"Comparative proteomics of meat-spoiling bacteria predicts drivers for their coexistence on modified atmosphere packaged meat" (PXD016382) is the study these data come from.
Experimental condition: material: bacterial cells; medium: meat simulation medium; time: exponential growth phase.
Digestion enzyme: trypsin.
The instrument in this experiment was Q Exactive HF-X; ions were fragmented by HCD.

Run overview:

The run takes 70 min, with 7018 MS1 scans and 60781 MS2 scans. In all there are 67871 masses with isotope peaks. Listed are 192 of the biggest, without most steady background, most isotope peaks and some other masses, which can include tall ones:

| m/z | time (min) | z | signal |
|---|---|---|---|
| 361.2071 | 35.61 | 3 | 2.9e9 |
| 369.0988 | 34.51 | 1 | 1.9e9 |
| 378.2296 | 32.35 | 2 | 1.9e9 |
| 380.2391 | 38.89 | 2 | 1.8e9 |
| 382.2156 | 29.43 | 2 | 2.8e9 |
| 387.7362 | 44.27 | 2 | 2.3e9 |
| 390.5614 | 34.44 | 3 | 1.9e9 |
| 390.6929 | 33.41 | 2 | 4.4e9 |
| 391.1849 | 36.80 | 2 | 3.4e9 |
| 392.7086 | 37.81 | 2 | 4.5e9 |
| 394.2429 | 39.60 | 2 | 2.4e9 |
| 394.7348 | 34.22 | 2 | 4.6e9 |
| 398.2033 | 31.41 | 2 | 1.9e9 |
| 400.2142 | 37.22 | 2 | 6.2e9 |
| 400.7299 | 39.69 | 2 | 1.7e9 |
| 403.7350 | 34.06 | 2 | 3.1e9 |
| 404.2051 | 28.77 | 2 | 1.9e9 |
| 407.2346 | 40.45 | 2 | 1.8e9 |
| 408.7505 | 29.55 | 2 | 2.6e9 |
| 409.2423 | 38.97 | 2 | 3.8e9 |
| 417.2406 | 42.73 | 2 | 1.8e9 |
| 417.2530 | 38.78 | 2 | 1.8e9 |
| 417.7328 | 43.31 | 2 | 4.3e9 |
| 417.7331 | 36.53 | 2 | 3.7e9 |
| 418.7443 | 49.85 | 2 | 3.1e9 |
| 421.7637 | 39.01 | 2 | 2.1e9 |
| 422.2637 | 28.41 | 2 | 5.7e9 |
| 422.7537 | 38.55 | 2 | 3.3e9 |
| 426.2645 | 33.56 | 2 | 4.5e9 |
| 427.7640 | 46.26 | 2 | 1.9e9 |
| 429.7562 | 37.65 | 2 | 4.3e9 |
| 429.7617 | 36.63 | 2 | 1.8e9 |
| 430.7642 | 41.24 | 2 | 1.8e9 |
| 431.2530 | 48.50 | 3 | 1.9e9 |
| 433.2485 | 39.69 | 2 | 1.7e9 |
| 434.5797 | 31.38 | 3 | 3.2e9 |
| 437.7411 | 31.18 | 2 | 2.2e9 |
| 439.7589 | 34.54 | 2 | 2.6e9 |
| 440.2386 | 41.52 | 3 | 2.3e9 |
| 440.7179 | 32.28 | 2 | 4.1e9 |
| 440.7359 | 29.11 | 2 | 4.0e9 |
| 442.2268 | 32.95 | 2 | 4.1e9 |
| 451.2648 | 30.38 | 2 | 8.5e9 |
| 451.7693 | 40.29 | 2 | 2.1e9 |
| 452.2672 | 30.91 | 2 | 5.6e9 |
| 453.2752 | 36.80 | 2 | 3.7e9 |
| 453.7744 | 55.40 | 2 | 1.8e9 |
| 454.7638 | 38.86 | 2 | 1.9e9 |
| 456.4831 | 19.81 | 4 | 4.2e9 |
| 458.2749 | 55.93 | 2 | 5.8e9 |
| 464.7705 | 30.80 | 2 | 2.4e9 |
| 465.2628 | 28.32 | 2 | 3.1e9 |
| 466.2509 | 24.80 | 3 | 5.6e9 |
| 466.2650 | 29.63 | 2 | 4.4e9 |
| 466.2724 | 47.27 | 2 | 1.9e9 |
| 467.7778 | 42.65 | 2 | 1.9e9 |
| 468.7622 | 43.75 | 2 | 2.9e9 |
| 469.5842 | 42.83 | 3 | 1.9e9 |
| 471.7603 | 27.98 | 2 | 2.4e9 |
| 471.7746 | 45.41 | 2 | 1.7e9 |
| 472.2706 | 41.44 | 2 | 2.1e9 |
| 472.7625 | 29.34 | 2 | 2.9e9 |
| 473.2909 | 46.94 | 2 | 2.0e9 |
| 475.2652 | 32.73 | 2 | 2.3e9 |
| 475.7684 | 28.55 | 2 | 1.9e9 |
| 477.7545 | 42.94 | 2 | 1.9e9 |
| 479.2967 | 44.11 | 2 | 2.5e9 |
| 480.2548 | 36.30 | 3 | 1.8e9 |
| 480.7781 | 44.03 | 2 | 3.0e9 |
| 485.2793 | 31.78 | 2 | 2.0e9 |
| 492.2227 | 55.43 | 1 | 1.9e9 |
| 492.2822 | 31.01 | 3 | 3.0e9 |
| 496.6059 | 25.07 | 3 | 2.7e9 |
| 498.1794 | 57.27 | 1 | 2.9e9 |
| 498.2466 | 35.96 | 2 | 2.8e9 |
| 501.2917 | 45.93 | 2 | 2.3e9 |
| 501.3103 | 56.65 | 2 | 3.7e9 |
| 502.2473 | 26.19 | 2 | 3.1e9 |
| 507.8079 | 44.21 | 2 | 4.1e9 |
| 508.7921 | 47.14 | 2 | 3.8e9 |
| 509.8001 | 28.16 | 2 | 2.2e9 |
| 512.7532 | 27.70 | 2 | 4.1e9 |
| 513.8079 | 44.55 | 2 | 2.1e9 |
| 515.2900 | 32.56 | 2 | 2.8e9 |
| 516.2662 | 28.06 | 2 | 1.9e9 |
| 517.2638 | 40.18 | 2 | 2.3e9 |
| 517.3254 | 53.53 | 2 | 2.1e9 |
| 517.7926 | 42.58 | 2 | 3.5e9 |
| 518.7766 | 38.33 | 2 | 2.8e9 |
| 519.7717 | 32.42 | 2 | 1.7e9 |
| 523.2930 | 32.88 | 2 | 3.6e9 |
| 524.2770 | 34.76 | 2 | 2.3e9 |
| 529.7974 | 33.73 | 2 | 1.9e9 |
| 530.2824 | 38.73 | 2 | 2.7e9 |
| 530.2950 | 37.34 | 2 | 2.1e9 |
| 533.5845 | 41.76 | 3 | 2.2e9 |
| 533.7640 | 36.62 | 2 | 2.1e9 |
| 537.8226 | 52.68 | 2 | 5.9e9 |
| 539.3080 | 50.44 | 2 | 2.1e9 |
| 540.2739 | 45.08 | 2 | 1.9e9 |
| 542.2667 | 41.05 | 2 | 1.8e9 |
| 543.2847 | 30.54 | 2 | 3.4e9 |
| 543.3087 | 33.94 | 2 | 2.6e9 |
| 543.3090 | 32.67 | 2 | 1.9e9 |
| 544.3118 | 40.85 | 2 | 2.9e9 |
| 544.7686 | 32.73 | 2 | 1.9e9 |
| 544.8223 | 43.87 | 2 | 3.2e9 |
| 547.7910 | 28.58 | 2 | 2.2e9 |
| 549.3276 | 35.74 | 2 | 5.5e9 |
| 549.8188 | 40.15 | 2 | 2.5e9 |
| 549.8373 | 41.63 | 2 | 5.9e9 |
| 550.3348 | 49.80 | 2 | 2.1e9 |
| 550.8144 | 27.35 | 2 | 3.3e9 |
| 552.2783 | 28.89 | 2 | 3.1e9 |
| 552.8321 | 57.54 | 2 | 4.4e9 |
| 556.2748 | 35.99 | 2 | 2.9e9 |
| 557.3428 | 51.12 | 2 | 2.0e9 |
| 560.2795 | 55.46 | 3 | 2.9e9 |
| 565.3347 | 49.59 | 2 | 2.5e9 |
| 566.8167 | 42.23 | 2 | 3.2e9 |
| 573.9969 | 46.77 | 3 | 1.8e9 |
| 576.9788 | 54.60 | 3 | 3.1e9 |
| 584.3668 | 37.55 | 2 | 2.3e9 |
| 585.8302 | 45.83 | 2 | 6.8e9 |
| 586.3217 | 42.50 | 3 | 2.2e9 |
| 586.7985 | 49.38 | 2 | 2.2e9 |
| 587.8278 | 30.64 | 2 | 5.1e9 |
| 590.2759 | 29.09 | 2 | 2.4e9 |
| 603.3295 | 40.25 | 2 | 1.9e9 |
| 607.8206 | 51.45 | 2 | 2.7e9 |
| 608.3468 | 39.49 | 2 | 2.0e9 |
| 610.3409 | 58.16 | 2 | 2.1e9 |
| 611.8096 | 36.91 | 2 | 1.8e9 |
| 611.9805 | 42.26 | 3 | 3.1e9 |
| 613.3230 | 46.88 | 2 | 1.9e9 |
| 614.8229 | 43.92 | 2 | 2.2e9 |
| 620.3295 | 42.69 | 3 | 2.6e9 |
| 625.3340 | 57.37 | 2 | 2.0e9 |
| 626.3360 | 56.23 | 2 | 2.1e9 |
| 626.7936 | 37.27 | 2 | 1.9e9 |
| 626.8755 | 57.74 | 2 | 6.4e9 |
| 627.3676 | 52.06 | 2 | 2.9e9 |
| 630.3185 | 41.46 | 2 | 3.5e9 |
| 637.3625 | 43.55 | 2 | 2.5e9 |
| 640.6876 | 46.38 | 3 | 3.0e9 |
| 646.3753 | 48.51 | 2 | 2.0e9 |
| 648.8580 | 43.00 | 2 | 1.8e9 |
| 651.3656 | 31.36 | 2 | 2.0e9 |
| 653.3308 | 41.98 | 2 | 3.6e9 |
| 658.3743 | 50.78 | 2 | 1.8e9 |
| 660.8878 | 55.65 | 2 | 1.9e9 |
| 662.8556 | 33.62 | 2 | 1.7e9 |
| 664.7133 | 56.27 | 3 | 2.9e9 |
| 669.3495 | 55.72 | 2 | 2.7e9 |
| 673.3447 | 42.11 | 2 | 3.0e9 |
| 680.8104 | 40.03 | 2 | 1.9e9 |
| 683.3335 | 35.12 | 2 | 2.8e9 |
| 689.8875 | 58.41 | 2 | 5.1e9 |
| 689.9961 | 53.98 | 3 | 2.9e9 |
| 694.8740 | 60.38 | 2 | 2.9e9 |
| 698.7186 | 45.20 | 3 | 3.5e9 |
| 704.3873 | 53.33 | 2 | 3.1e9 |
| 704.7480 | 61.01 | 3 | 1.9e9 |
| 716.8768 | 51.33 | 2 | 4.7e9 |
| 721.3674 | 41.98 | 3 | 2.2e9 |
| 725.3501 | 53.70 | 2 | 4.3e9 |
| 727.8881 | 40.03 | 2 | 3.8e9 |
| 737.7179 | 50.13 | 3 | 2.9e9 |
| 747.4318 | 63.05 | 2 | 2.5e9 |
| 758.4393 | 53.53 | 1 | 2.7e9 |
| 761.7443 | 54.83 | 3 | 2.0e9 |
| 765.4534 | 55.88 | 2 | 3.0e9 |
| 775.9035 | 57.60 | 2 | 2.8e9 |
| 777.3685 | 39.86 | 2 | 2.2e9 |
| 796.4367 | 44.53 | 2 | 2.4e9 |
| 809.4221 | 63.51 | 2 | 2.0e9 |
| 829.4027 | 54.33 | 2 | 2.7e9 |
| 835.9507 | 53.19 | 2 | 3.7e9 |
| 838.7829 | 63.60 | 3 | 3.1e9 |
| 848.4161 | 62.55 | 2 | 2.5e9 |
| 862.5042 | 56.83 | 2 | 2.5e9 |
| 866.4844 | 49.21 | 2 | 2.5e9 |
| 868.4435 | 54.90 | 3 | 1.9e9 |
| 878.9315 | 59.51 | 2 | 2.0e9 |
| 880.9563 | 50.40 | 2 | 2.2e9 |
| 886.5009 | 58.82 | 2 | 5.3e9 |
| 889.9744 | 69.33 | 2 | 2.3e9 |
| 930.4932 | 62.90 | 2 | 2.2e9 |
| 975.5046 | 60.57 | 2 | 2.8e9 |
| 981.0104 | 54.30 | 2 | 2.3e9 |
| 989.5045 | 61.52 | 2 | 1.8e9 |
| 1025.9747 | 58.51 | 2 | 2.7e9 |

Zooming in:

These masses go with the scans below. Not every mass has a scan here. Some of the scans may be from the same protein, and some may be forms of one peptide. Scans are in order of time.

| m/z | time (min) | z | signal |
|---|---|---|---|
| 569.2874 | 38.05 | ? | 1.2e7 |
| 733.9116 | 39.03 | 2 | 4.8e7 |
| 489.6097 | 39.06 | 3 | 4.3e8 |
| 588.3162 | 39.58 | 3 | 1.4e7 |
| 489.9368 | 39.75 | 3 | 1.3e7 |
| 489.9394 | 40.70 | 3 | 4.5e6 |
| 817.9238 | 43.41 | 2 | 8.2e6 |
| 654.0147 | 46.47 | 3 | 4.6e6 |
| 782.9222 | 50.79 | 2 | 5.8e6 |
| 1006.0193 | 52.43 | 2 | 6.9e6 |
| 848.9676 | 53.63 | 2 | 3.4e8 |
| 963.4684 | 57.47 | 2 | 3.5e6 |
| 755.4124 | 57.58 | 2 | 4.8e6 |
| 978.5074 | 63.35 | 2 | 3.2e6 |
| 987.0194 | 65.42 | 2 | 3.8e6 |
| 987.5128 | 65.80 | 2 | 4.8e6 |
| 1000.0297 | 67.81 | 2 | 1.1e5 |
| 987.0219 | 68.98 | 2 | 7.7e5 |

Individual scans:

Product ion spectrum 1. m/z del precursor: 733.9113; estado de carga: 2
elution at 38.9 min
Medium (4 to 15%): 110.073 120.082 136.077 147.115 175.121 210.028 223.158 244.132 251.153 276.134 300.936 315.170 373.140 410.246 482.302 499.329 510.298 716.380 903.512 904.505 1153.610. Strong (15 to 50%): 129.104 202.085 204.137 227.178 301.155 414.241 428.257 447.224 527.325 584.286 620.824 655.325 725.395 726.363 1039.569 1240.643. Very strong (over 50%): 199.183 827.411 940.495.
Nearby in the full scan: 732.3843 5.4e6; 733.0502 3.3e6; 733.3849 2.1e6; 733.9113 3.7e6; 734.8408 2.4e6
Peptide: LISNVITAAHNEGK [99%]
Source protein: Phosphoenolpyruvate-protein phosphotransferase (ptsP, A0AB35G1P4)
Fragment matches:
940.495,y_9
199.183,a_2
827.411,y_8
1240.643,y_12
227.178,b_2
527.325,b_5
620.824,y_12++
301.155,internal SNV
655.325,y_6
414.241,internal ISNV
202.085,internal SN
726.363,y_7
584.286,y_5
447.224,y_4
428.257,b_4
129.104,y_1-H2O
204.137,y_2
725.395,parent-NH3++
1039.569,y_10
499.329,a_5
1153.610,y_11
147.115,y_1
510.298,b_5-NH3
110.073,Imm-H
410.246,b_4-H2O
244.132,internal TAA
315.170,y_3-H2O

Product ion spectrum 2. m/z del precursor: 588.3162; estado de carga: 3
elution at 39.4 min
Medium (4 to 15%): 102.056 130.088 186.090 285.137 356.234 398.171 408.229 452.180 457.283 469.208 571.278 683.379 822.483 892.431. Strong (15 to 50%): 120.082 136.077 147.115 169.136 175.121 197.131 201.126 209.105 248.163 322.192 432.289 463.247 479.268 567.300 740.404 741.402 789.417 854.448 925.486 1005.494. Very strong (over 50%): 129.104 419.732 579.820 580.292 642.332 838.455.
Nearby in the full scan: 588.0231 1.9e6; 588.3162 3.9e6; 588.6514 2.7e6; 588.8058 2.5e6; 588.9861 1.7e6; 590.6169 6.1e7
Peptide: KVQTPEGNAPVYANFK [99%]
Source protein: Cell division protein DivIB (divIB, A0AB35FYP0)
Fragment matches:
838.455,y_7
642.332,y_5
129.104,y_1-H2O
419.732,y_7++
741.402,y_6
169.136,internal PV-CO
854.448,b_8
120.082,Imm-F
147.115,y_1
136.077,Imm-Y
925.486,b_9
479.268,y_4
197.131,internal PV
463.247,b_9++
740.404,b_7
356.234,b_3
457.283,b_4
186.090,internal NA
130.088,y_1-NH3
408.229,y_3
102.056,Imm-E
683.379,b_6
469.208,internal PEGNA
398.171,internal PEGN

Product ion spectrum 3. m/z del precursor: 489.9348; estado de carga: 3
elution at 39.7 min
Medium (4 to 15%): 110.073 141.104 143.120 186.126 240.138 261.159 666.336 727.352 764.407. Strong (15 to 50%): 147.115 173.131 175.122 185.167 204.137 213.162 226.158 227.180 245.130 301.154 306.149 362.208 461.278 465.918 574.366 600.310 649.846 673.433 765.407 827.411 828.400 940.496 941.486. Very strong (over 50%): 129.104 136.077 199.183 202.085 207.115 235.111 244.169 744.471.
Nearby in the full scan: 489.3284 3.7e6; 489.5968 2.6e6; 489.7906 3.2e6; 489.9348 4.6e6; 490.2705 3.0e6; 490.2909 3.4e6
Relative to scan 1, this peptide measures about 0.97 Da heavier. The peaks in common include scan 1's b_2, y_1 and y_2. Shifted by that mass: that scan's y_7 to 727.352, y_8 to 828.400, y_9 to 941.486.
Peptide: LISNVITAAHN(deam)EGK [70%]
Source protein: Phosphoenolpyruvate-protein phosphotransferase (ptsP, A0AB35G1P4), if the peptide is right
Fragment matches:
199.183,a_2
129.104,y_1-H2O
828.400,y_8
147.115,y_1
204.137,y_2
941.486,y_9
227.180,b_2
110.073,Imm-H
186.126,y_2-H2O
727.352,y_7

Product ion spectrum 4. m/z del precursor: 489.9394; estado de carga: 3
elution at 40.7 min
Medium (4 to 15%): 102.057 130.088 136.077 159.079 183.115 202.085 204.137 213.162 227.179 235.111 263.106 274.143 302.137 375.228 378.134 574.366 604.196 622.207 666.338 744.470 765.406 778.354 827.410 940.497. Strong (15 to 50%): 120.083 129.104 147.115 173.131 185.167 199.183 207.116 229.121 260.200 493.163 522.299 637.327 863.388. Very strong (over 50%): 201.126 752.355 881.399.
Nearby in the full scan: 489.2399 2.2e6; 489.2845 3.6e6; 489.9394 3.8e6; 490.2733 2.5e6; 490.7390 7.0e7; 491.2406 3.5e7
Compared with scan 1, this peptide measures about 0.99 Da heavier. The peaks in common include that scan's b_2, y_1, y_2, y_8 and y_9.
Peptide: LISN(deam)VITAAHNEGK [70%] / LISNVITAAHNEGK at M+1 [5%]
Either deamidation, or the instrument picked a heavier isotope.
Source protein: Phosphoenolpyruvate-protein phosphotransferase (ptsP, A0AB35G1P4), if the peptide is right
Fragment matches for the first candidate:
199.183,a_2
147.115,y_1
129.104,y_1-H2O
827.410,y_8
102.057,Imm-E
940.497,y_9
130.088,y_1-NH3
204.137,y_2
227.179,b_2

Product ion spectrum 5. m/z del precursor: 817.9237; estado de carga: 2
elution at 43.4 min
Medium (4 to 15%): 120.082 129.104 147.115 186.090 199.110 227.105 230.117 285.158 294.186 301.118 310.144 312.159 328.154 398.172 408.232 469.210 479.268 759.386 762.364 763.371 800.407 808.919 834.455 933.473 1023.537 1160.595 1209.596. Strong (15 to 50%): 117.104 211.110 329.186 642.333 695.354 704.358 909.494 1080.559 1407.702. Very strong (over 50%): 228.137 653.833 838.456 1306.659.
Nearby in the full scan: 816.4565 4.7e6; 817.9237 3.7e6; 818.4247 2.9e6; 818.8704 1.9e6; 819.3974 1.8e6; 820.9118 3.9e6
Against scan 2, this peptide measures about 128.09 Da lighter. Recurring here: scan 2's y_1, y_3, y_4, y_5 and y_7. Moved by the same mass: that scan's b_3 to 228.137 (b_2 here), b_4 to 329.186 (b_3 here).
Peptide: VQTPEGNAPVYANFK [99%]
Source protein: Cell division protein DivIB (divIB, A0AB35FYP0)
Fragment matches:
228.137,b_2
1306.659,y_12
838.456,y_7
653.833,y_12++
329.186,b_3
704.358,y_13++
1080.559,y_10
1407.702,y_13
211.110,b_2-NH3
909.494,y_8
695.354,y_13-H2O++
642.333,y_5
479.268,y_4
147.115,y_1
1209.596,y_11
227.105,internal PE
408.232,y_3
230.117,internal QT
469.210,internal PEGNA
312.159,b_3-NH3
199.110,internal TP
129.104,y_1-H2O
294.186,y_2
301.118,internal EGN
120.082,Imm-F
1023.537,y_9
186.090,internal NA
808.919,parent-H2O++
759.386,y_14-H2O++
328.154,internal TPE
398.172,internal PEGN
310.144,internal TPE-H2O

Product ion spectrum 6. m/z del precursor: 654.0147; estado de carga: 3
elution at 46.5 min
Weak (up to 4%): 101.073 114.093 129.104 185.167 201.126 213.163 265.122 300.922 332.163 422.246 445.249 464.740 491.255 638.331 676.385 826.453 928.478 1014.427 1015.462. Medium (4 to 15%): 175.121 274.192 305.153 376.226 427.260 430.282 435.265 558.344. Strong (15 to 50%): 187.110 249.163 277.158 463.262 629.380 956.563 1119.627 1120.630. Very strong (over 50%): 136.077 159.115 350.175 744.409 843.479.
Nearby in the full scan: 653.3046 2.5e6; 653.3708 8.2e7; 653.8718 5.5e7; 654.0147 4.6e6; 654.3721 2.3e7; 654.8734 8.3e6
Peptide: unknown

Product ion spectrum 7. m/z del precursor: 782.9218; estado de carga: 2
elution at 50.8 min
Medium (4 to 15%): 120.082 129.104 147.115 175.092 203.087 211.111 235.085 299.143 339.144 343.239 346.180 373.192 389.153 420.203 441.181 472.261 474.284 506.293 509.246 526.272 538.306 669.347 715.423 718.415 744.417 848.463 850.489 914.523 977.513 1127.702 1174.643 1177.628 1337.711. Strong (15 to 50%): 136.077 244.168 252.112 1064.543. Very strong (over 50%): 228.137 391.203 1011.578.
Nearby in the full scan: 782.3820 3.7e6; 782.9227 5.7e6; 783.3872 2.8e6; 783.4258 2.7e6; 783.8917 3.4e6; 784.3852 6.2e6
Peptide: INYYPGIAAQMPVK [98%]
Source protein: Cell division protein DivIB (divIB, A0AB35FYP0)
Fragment matches:
1011.578,y_10
228.137,b_2
391.203,b_3
136.077,Imm-Y
506.293,y_10++
744.417,y_7
343.239,y_3
1174.643,y_11
129.104,y_1-H2O
147.115,y_1
538.306,internal PGIAAQ
914.523,y_9
211.111,b_2-NH3
373.192,b_3-H2O
441.181,internal NYY
474.284,y_4
1337.711,y_12
Probable co-eluting peptide: MAGELSEGMILSAEK [z=2] - b_2 203.087, b_4 389.153, y_8 848.463, y_9 977.513, y_10 1064.543, y_11 1177.628

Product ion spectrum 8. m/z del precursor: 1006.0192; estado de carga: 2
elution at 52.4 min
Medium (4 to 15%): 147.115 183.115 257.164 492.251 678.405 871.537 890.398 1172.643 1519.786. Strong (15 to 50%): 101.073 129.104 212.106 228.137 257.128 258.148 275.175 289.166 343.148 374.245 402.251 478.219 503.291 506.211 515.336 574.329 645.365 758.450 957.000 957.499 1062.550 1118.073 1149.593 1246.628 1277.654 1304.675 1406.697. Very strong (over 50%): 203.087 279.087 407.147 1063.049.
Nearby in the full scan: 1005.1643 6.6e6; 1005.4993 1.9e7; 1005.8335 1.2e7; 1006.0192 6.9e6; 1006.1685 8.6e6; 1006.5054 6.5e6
Peptide: VTAGYIEQGNNWYIINR [99%]
Source protein: Cell division protein DivIB (divIB, A0AB35FYP0)
Fragment matches:
101.073,Imm-Q
402.251,y_3
1406.697,y_11
1149.593,y_9
289.166,y_2
1277.654,y_10
515.336,y_4
678.405,y_5
1519.786,y_12
183.115,b_2-H2O
492.251,b_5

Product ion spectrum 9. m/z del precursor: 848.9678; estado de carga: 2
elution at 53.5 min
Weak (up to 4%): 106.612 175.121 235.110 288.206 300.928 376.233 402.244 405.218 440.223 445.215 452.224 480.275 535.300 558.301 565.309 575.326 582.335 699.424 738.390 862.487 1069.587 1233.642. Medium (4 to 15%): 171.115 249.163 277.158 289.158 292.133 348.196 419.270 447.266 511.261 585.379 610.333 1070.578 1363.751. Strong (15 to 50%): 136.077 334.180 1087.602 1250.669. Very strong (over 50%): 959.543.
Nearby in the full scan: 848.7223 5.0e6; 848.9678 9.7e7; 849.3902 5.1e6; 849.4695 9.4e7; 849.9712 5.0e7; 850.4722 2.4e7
Peptide: VAYLYQPYNPSILR [99%]
Source protein: Phosphoenolpyruvate-protein phosphotransferase (ptsP, A0AB35G1P4)
Fragment matches:
959.543,y_8
334.180,b_3
136.077,Imm-Y
1087.602,y_9
1250.669,y_10
447.266,b_4
585.379,y_5
277.158,internal YL
348.196,internal AYL
419.270,a_4
249.163,internal YL-CO
292.133,internal YQ
171.115,b_2
1070.578,y_9-NH3
1363.751,y_11
511.261,internal AYLY
610.333,b_5
235.110,internal AY
582.335,a_5
699.424,y_6
535.300,y_9-H2O++
405.218,internal LYQ
862.487,y_7
175.121,y_1
440.223,internal YLY
738.390,b_6
288.206,y_2
1069.587,y_9-H2O
1233.642,y_10-NH3
480.275,y_8++

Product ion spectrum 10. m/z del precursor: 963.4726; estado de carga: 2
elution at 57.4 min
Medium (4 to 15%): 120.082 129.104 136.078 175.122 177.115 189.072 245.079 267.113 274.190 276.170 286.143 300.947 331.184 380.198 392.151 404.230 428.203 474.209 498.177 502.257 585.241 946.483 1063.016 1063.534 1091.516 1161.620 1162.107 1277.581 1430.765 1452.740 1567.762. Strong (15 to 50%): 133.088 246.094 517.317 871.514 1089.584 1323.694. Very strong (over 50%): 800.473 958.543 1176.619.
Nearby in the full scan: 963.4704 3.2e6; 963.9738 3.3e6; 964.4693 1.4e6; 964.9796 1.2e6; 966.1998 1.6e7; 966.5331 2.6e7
Peptide: GMGLDEFSMSAPSVLQTR [99%]
Source protein: Phosphoenolpyruvate-protein phosphotransferase (ptsP, A0AB35G1P4)
Fragment matches:
800.473,y_7
1176.619,y_11
958.543,y_9
871.514,y_8
1089.584,y_10
1323.694,y_12
246.094,b_3
517.317,y_4
404.230,y_3
1567.762,y_14
120.082,Imm-F
175.122,y_1
286.143,internal GLD
1452.740,y_13
189.072,b_2
276.170,y_2
245.079,internal DE
474.209,b_5
585.241,b_6-H2O
392.151,internal DEF

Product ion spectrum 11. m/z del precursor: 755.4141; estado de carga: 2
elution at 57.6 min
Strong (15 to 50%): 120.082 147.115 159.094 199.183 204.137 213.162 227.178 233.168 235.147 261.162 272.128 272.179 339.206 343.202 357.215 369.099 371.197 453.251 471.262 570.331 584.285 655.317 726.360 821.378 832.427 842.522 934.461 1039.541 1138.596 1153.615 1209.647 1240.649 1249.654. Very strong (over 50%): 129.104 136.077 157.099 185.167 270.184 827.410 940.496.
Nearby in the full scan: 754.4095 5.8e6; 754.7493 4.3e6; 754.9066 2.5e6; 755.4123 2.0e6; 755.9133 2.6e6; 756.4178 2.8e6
Relative to scan 1, the neutral mass is about 43.01 Da heavier. Shared peaks include scan 1's y_1, y_2, y_5, y_7, y_8, y_9, y_11 and y_12. Shifted by that mass: that scan's b_2 to 270.184, b_4 to 471.262, b_5 to 570.331.
Peptide: (carb)-LISNVITAAHNEGK [90%]
Source protein: Phosphoenolpyruvate-protein phosphotransferase (ptsP, A0AB35G1P4)
Fragment matches:
940.496,y_9
827.410,y_8
270.184,b_2
157.099,b_1
185.167,internal VI-CO
129.104,a_1
570.331,b_5
1240.649,y_12
726.360,y_7
453.251,b_4-H2O
147.115,y_1
584.285,y_5
213.162,internal VI
471.262,b_4
1153.615,y_11
204.137,y_2
357.215,b_3
339.206,b_3-H2O

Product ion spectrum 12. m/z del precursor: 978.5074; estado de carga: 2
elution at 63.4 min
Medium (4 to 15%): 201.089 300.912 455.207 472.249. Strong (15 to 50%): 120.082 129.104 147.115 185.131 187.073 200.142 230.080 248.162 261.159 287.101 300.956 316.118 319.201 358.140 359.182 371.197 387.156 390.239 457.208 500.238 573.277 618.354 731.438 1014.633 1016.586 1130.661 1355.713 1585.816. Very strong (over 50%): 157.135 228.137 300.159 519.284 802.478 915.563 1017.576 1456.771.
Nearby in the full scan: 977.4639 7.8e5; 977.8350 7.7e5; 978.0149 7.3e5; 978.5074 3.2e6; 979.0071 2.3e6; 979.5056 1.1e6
Peptide: ALDAETN(-nh3)DEVIALVEAATK [70%]
Source protein: Phosphoenolpyruvate-protein phosphotransferase (ptsP, A0AB35G1P4), if the peptide is right
Fragment matches:
300.159,b_3
802.478,y_8
1456.771,y_14
915.563,y_9
519.284,y_5
157.135,a_2
185.131,b_2
618.354,y_6
731.438,y_7
1355.713,y_13
390.239,y_4
371.197,b_4
187.073,internal DA
1585.816,y_15
129.104,y_1-H2O
316.118,internal DAE
147.115,y_1
1014.633,y_10
500.238,b_5
319.201,y_3
248.162,y_2
201.089,internal AE
472.249,a_5

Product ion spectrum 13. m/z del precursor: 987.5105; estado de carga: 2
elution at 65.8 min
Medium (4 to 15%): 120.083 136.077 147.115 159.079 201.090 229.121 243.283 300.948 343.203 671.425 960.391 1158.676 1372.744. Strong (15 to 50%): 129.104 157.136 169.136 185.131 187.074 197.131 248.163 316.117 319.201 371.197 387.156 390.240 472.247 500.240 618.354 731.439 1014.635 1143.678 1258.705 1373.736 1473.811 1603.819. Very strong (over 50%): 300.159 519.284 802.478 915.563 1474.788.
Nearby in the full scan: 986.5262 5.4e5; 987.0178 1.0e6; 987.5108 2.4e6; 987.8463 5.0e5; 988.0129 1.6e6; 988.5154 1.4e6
Peptide: ALDAETN(deam)DEVIALVEAATK [98%]
Source protein: Phosphoenolpyruvate-protein phosphotransferase (ptsP, A0AB35G1P4)
Fragment matches:
300.159,b_3
915.563,y_9
802.478,y_8
1474.788,y_14
519.284,y_5
618.354,y_6
1373.736,y_13
371.197,b_4
185.131,b_2
157.136,a_2
1014.635,y_10
731.439,y_7
390.240,y_4
1258.705,y_12
500.240,b_5
316.117,internal DAE
1143.678,y_11
1603.819,y_15
248.163,y_2
187.074,internal DA
319.201,y_3
472.247,a_5
129.104,y_1-H2O
343.203,a_4
201.090,internal AE
147.115,y_1
960.391,b_9
159.079,internal DA-CO
229.121,internal LD

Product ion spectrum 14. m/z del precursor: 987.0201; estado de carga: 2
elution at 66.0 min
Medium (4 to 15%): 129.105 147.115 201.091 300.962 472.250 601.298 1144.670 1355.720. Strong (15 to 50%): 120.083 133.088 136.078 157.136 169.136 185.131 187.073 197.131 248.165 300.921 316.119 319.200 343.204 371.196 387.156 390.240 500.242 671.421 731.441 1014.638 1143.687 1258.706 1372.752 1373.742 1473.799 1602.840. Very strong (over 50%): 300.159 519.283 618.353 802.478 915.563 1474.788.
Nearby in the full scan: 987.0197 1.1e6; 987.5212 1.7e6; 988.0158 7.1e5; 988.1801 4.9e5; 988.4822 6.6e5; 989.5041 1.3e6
Compared with scan 13, the neutral mass is about 0.98 Da lighter. Recurring here: scan 13's y_5, y_6, y_7, y_8, y_9, y_10, y_11 and y_12. Shifted by that mass: scan 13's y_13 to 1372.752, y_14 to 1473.799, y_15 to 1602.840.
Peptide: ALDAETNDEVIALVEAATK [99%]
Source protein: Phosphoenolpyruvate-protein phosphotransferase (ptsP, A0AB35G1P4)
Fragment matches:
300.159,b_3
915.563,y_9
802.478,y_8
519.283,y_5
618.353,y_6
185.131,b_2
157.136,a_2
371.196,b_4
1014.638,y_10
1473.799,y_14
731.441,y_7
1258.706,y_12
1372.752,y_13
316.119,internal DAE
390.240,y_4
187.073,internal DA
500.242,b_5
1143.687,y_11
319.200,y_3
248.165,y_2
1602.840,y_15
343.204,a_4
472.250,a_5
147.115,y_1
129.105,y_1-H2O
201.091,internal AE
1355.720,y_13-NH3

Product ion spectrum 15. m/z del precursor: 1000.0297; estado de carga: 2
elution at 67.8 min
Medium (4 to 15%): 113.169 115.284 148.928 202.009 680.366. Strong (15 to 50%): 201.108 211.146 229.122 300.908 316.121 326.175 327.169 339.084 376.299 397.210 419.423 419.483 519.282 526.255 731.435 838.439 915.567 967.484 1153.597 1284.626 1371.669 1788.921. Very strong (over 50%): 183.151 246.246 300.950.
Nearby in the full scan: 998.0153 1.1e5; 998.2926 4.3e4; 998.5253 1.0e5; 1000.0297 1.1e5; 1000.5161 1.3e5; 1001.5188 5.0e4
Peptide: (+26)-ALDAETNDEVIALVEAATK [40%]
Source protein: Phosphoenolpyruvate-protein phosphotransferase (ptsP, A0AB35G1P4), if the peptide is right
Fragment matches:
183.151,a_2
326.175,b_3
397.210,b_4
211.146,b_2
915.567,y_9
526.255,b_5
731.435,y_7
519.282,y_5
1788.921,y_17

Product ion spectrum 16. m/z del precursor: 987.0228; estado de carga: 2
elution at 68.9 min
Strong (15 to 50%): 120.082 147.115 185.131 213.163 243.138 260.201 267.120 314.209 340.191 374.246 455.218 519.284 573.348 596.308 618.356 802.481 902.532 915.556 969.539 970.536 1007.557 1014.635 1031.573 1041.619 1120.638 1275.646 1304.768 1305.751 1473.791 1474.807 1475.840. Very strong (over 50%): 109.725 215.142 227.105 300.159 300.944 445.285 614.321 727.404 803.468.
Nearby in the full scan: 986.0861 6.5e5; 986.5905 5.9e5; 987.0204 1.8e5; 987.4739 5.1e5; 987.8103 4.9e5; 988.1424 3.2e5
Same precursor as scan 14, but 3 min later. The peaks in common include that scan's b_3, y_1, y_5, y_6, y_8, y_9, y_10 and y_14.
Peptide: ALDAETNDEVIALVEAATK [99%]
Source protein: Phosphoenolpyruvate-protein phosphotransferase (ptsP, A0AB35G1P4)
Fragment matches:
300.159,b_3
802.481,y_8
915.556,y_9
519.284,y_5
618.356,y_6
1474.807,y_14 M+1
1473.791,y_14
185.131,b_2
1014.635,y_10
147.115,y_1

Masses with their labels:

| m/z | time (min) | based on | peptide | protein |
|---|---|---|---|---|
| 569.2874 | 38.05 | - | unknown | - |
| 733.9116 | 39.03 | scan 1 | LISNVITAAHNEGK | ptsP |
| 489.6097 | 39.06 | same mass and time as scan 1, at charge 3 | LISNVITAAHNEGK | ptsP |
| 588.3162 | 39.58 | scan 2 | KVQTPEGNAPVYANFK | divIB |
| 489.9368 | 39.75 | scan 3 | LISNVITAAHN(deam)EGK (uncertain) | ptsP, if the peptide is right |
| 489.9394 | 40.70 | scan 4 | LISN(deam)VITAAHNEGK (uncertain) | ptsP, if the peptide is right |
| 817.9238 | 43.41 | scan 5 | VQTPEGNAPVYANFK | divIB |
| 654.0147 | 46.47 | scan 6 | unknown | - |
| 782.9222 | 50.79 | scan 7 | INYYPGIAAQMPVK | divIB |
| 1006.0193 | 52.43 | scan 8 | VTAGYIEQGNNWYIINR | divIB |
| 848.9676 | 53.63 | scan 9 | VAYLYQPYNPSILR | ptsP |
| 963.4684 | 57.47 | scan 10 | GMGLDEFSMSAPSVLQTR | ptsP |
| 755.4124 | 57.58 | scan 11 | (carb)-LISNVITAAHNEGK | ptsP |
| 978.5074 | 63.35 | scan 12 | ALDAETN(-nh3)DEVIALVEAATK (uncertain) | ptsP, if the peptide is right |
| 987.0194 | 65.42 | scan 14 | ALDAETNDEVIALVEAATK | ptsP |
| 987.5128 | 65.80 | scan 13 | ALDAETN(deam)DEVIALVEAATK | ptsP |
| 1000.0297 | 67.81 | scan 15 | (+26)-ALDAETNDEVIALVEAATK (only a guess) | ptsP, if the peptide is right |
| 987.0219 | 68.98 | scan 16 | ALDAETNDEVIALVEAATK | ptsP |

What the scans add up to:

- Scans 1, 9, 10, 11, 13, 14 and 16: 4 peptides of Phosphoenolpyruvate-protein phosphotransferase (ptsP, A0AB35G1P4). These scans cover residues 471-498, 518-535 and 553-571 of its 571 residues. Scans 3, 4, 12 and 15 may belong here too.
- Scans 2, 5, 7 and 8: 4 peptides of Cell division protein DivIB (divIB, A0AB35FYP0). These scans cover residues 101-117, 123-138 and 197-210 of its 243 residues.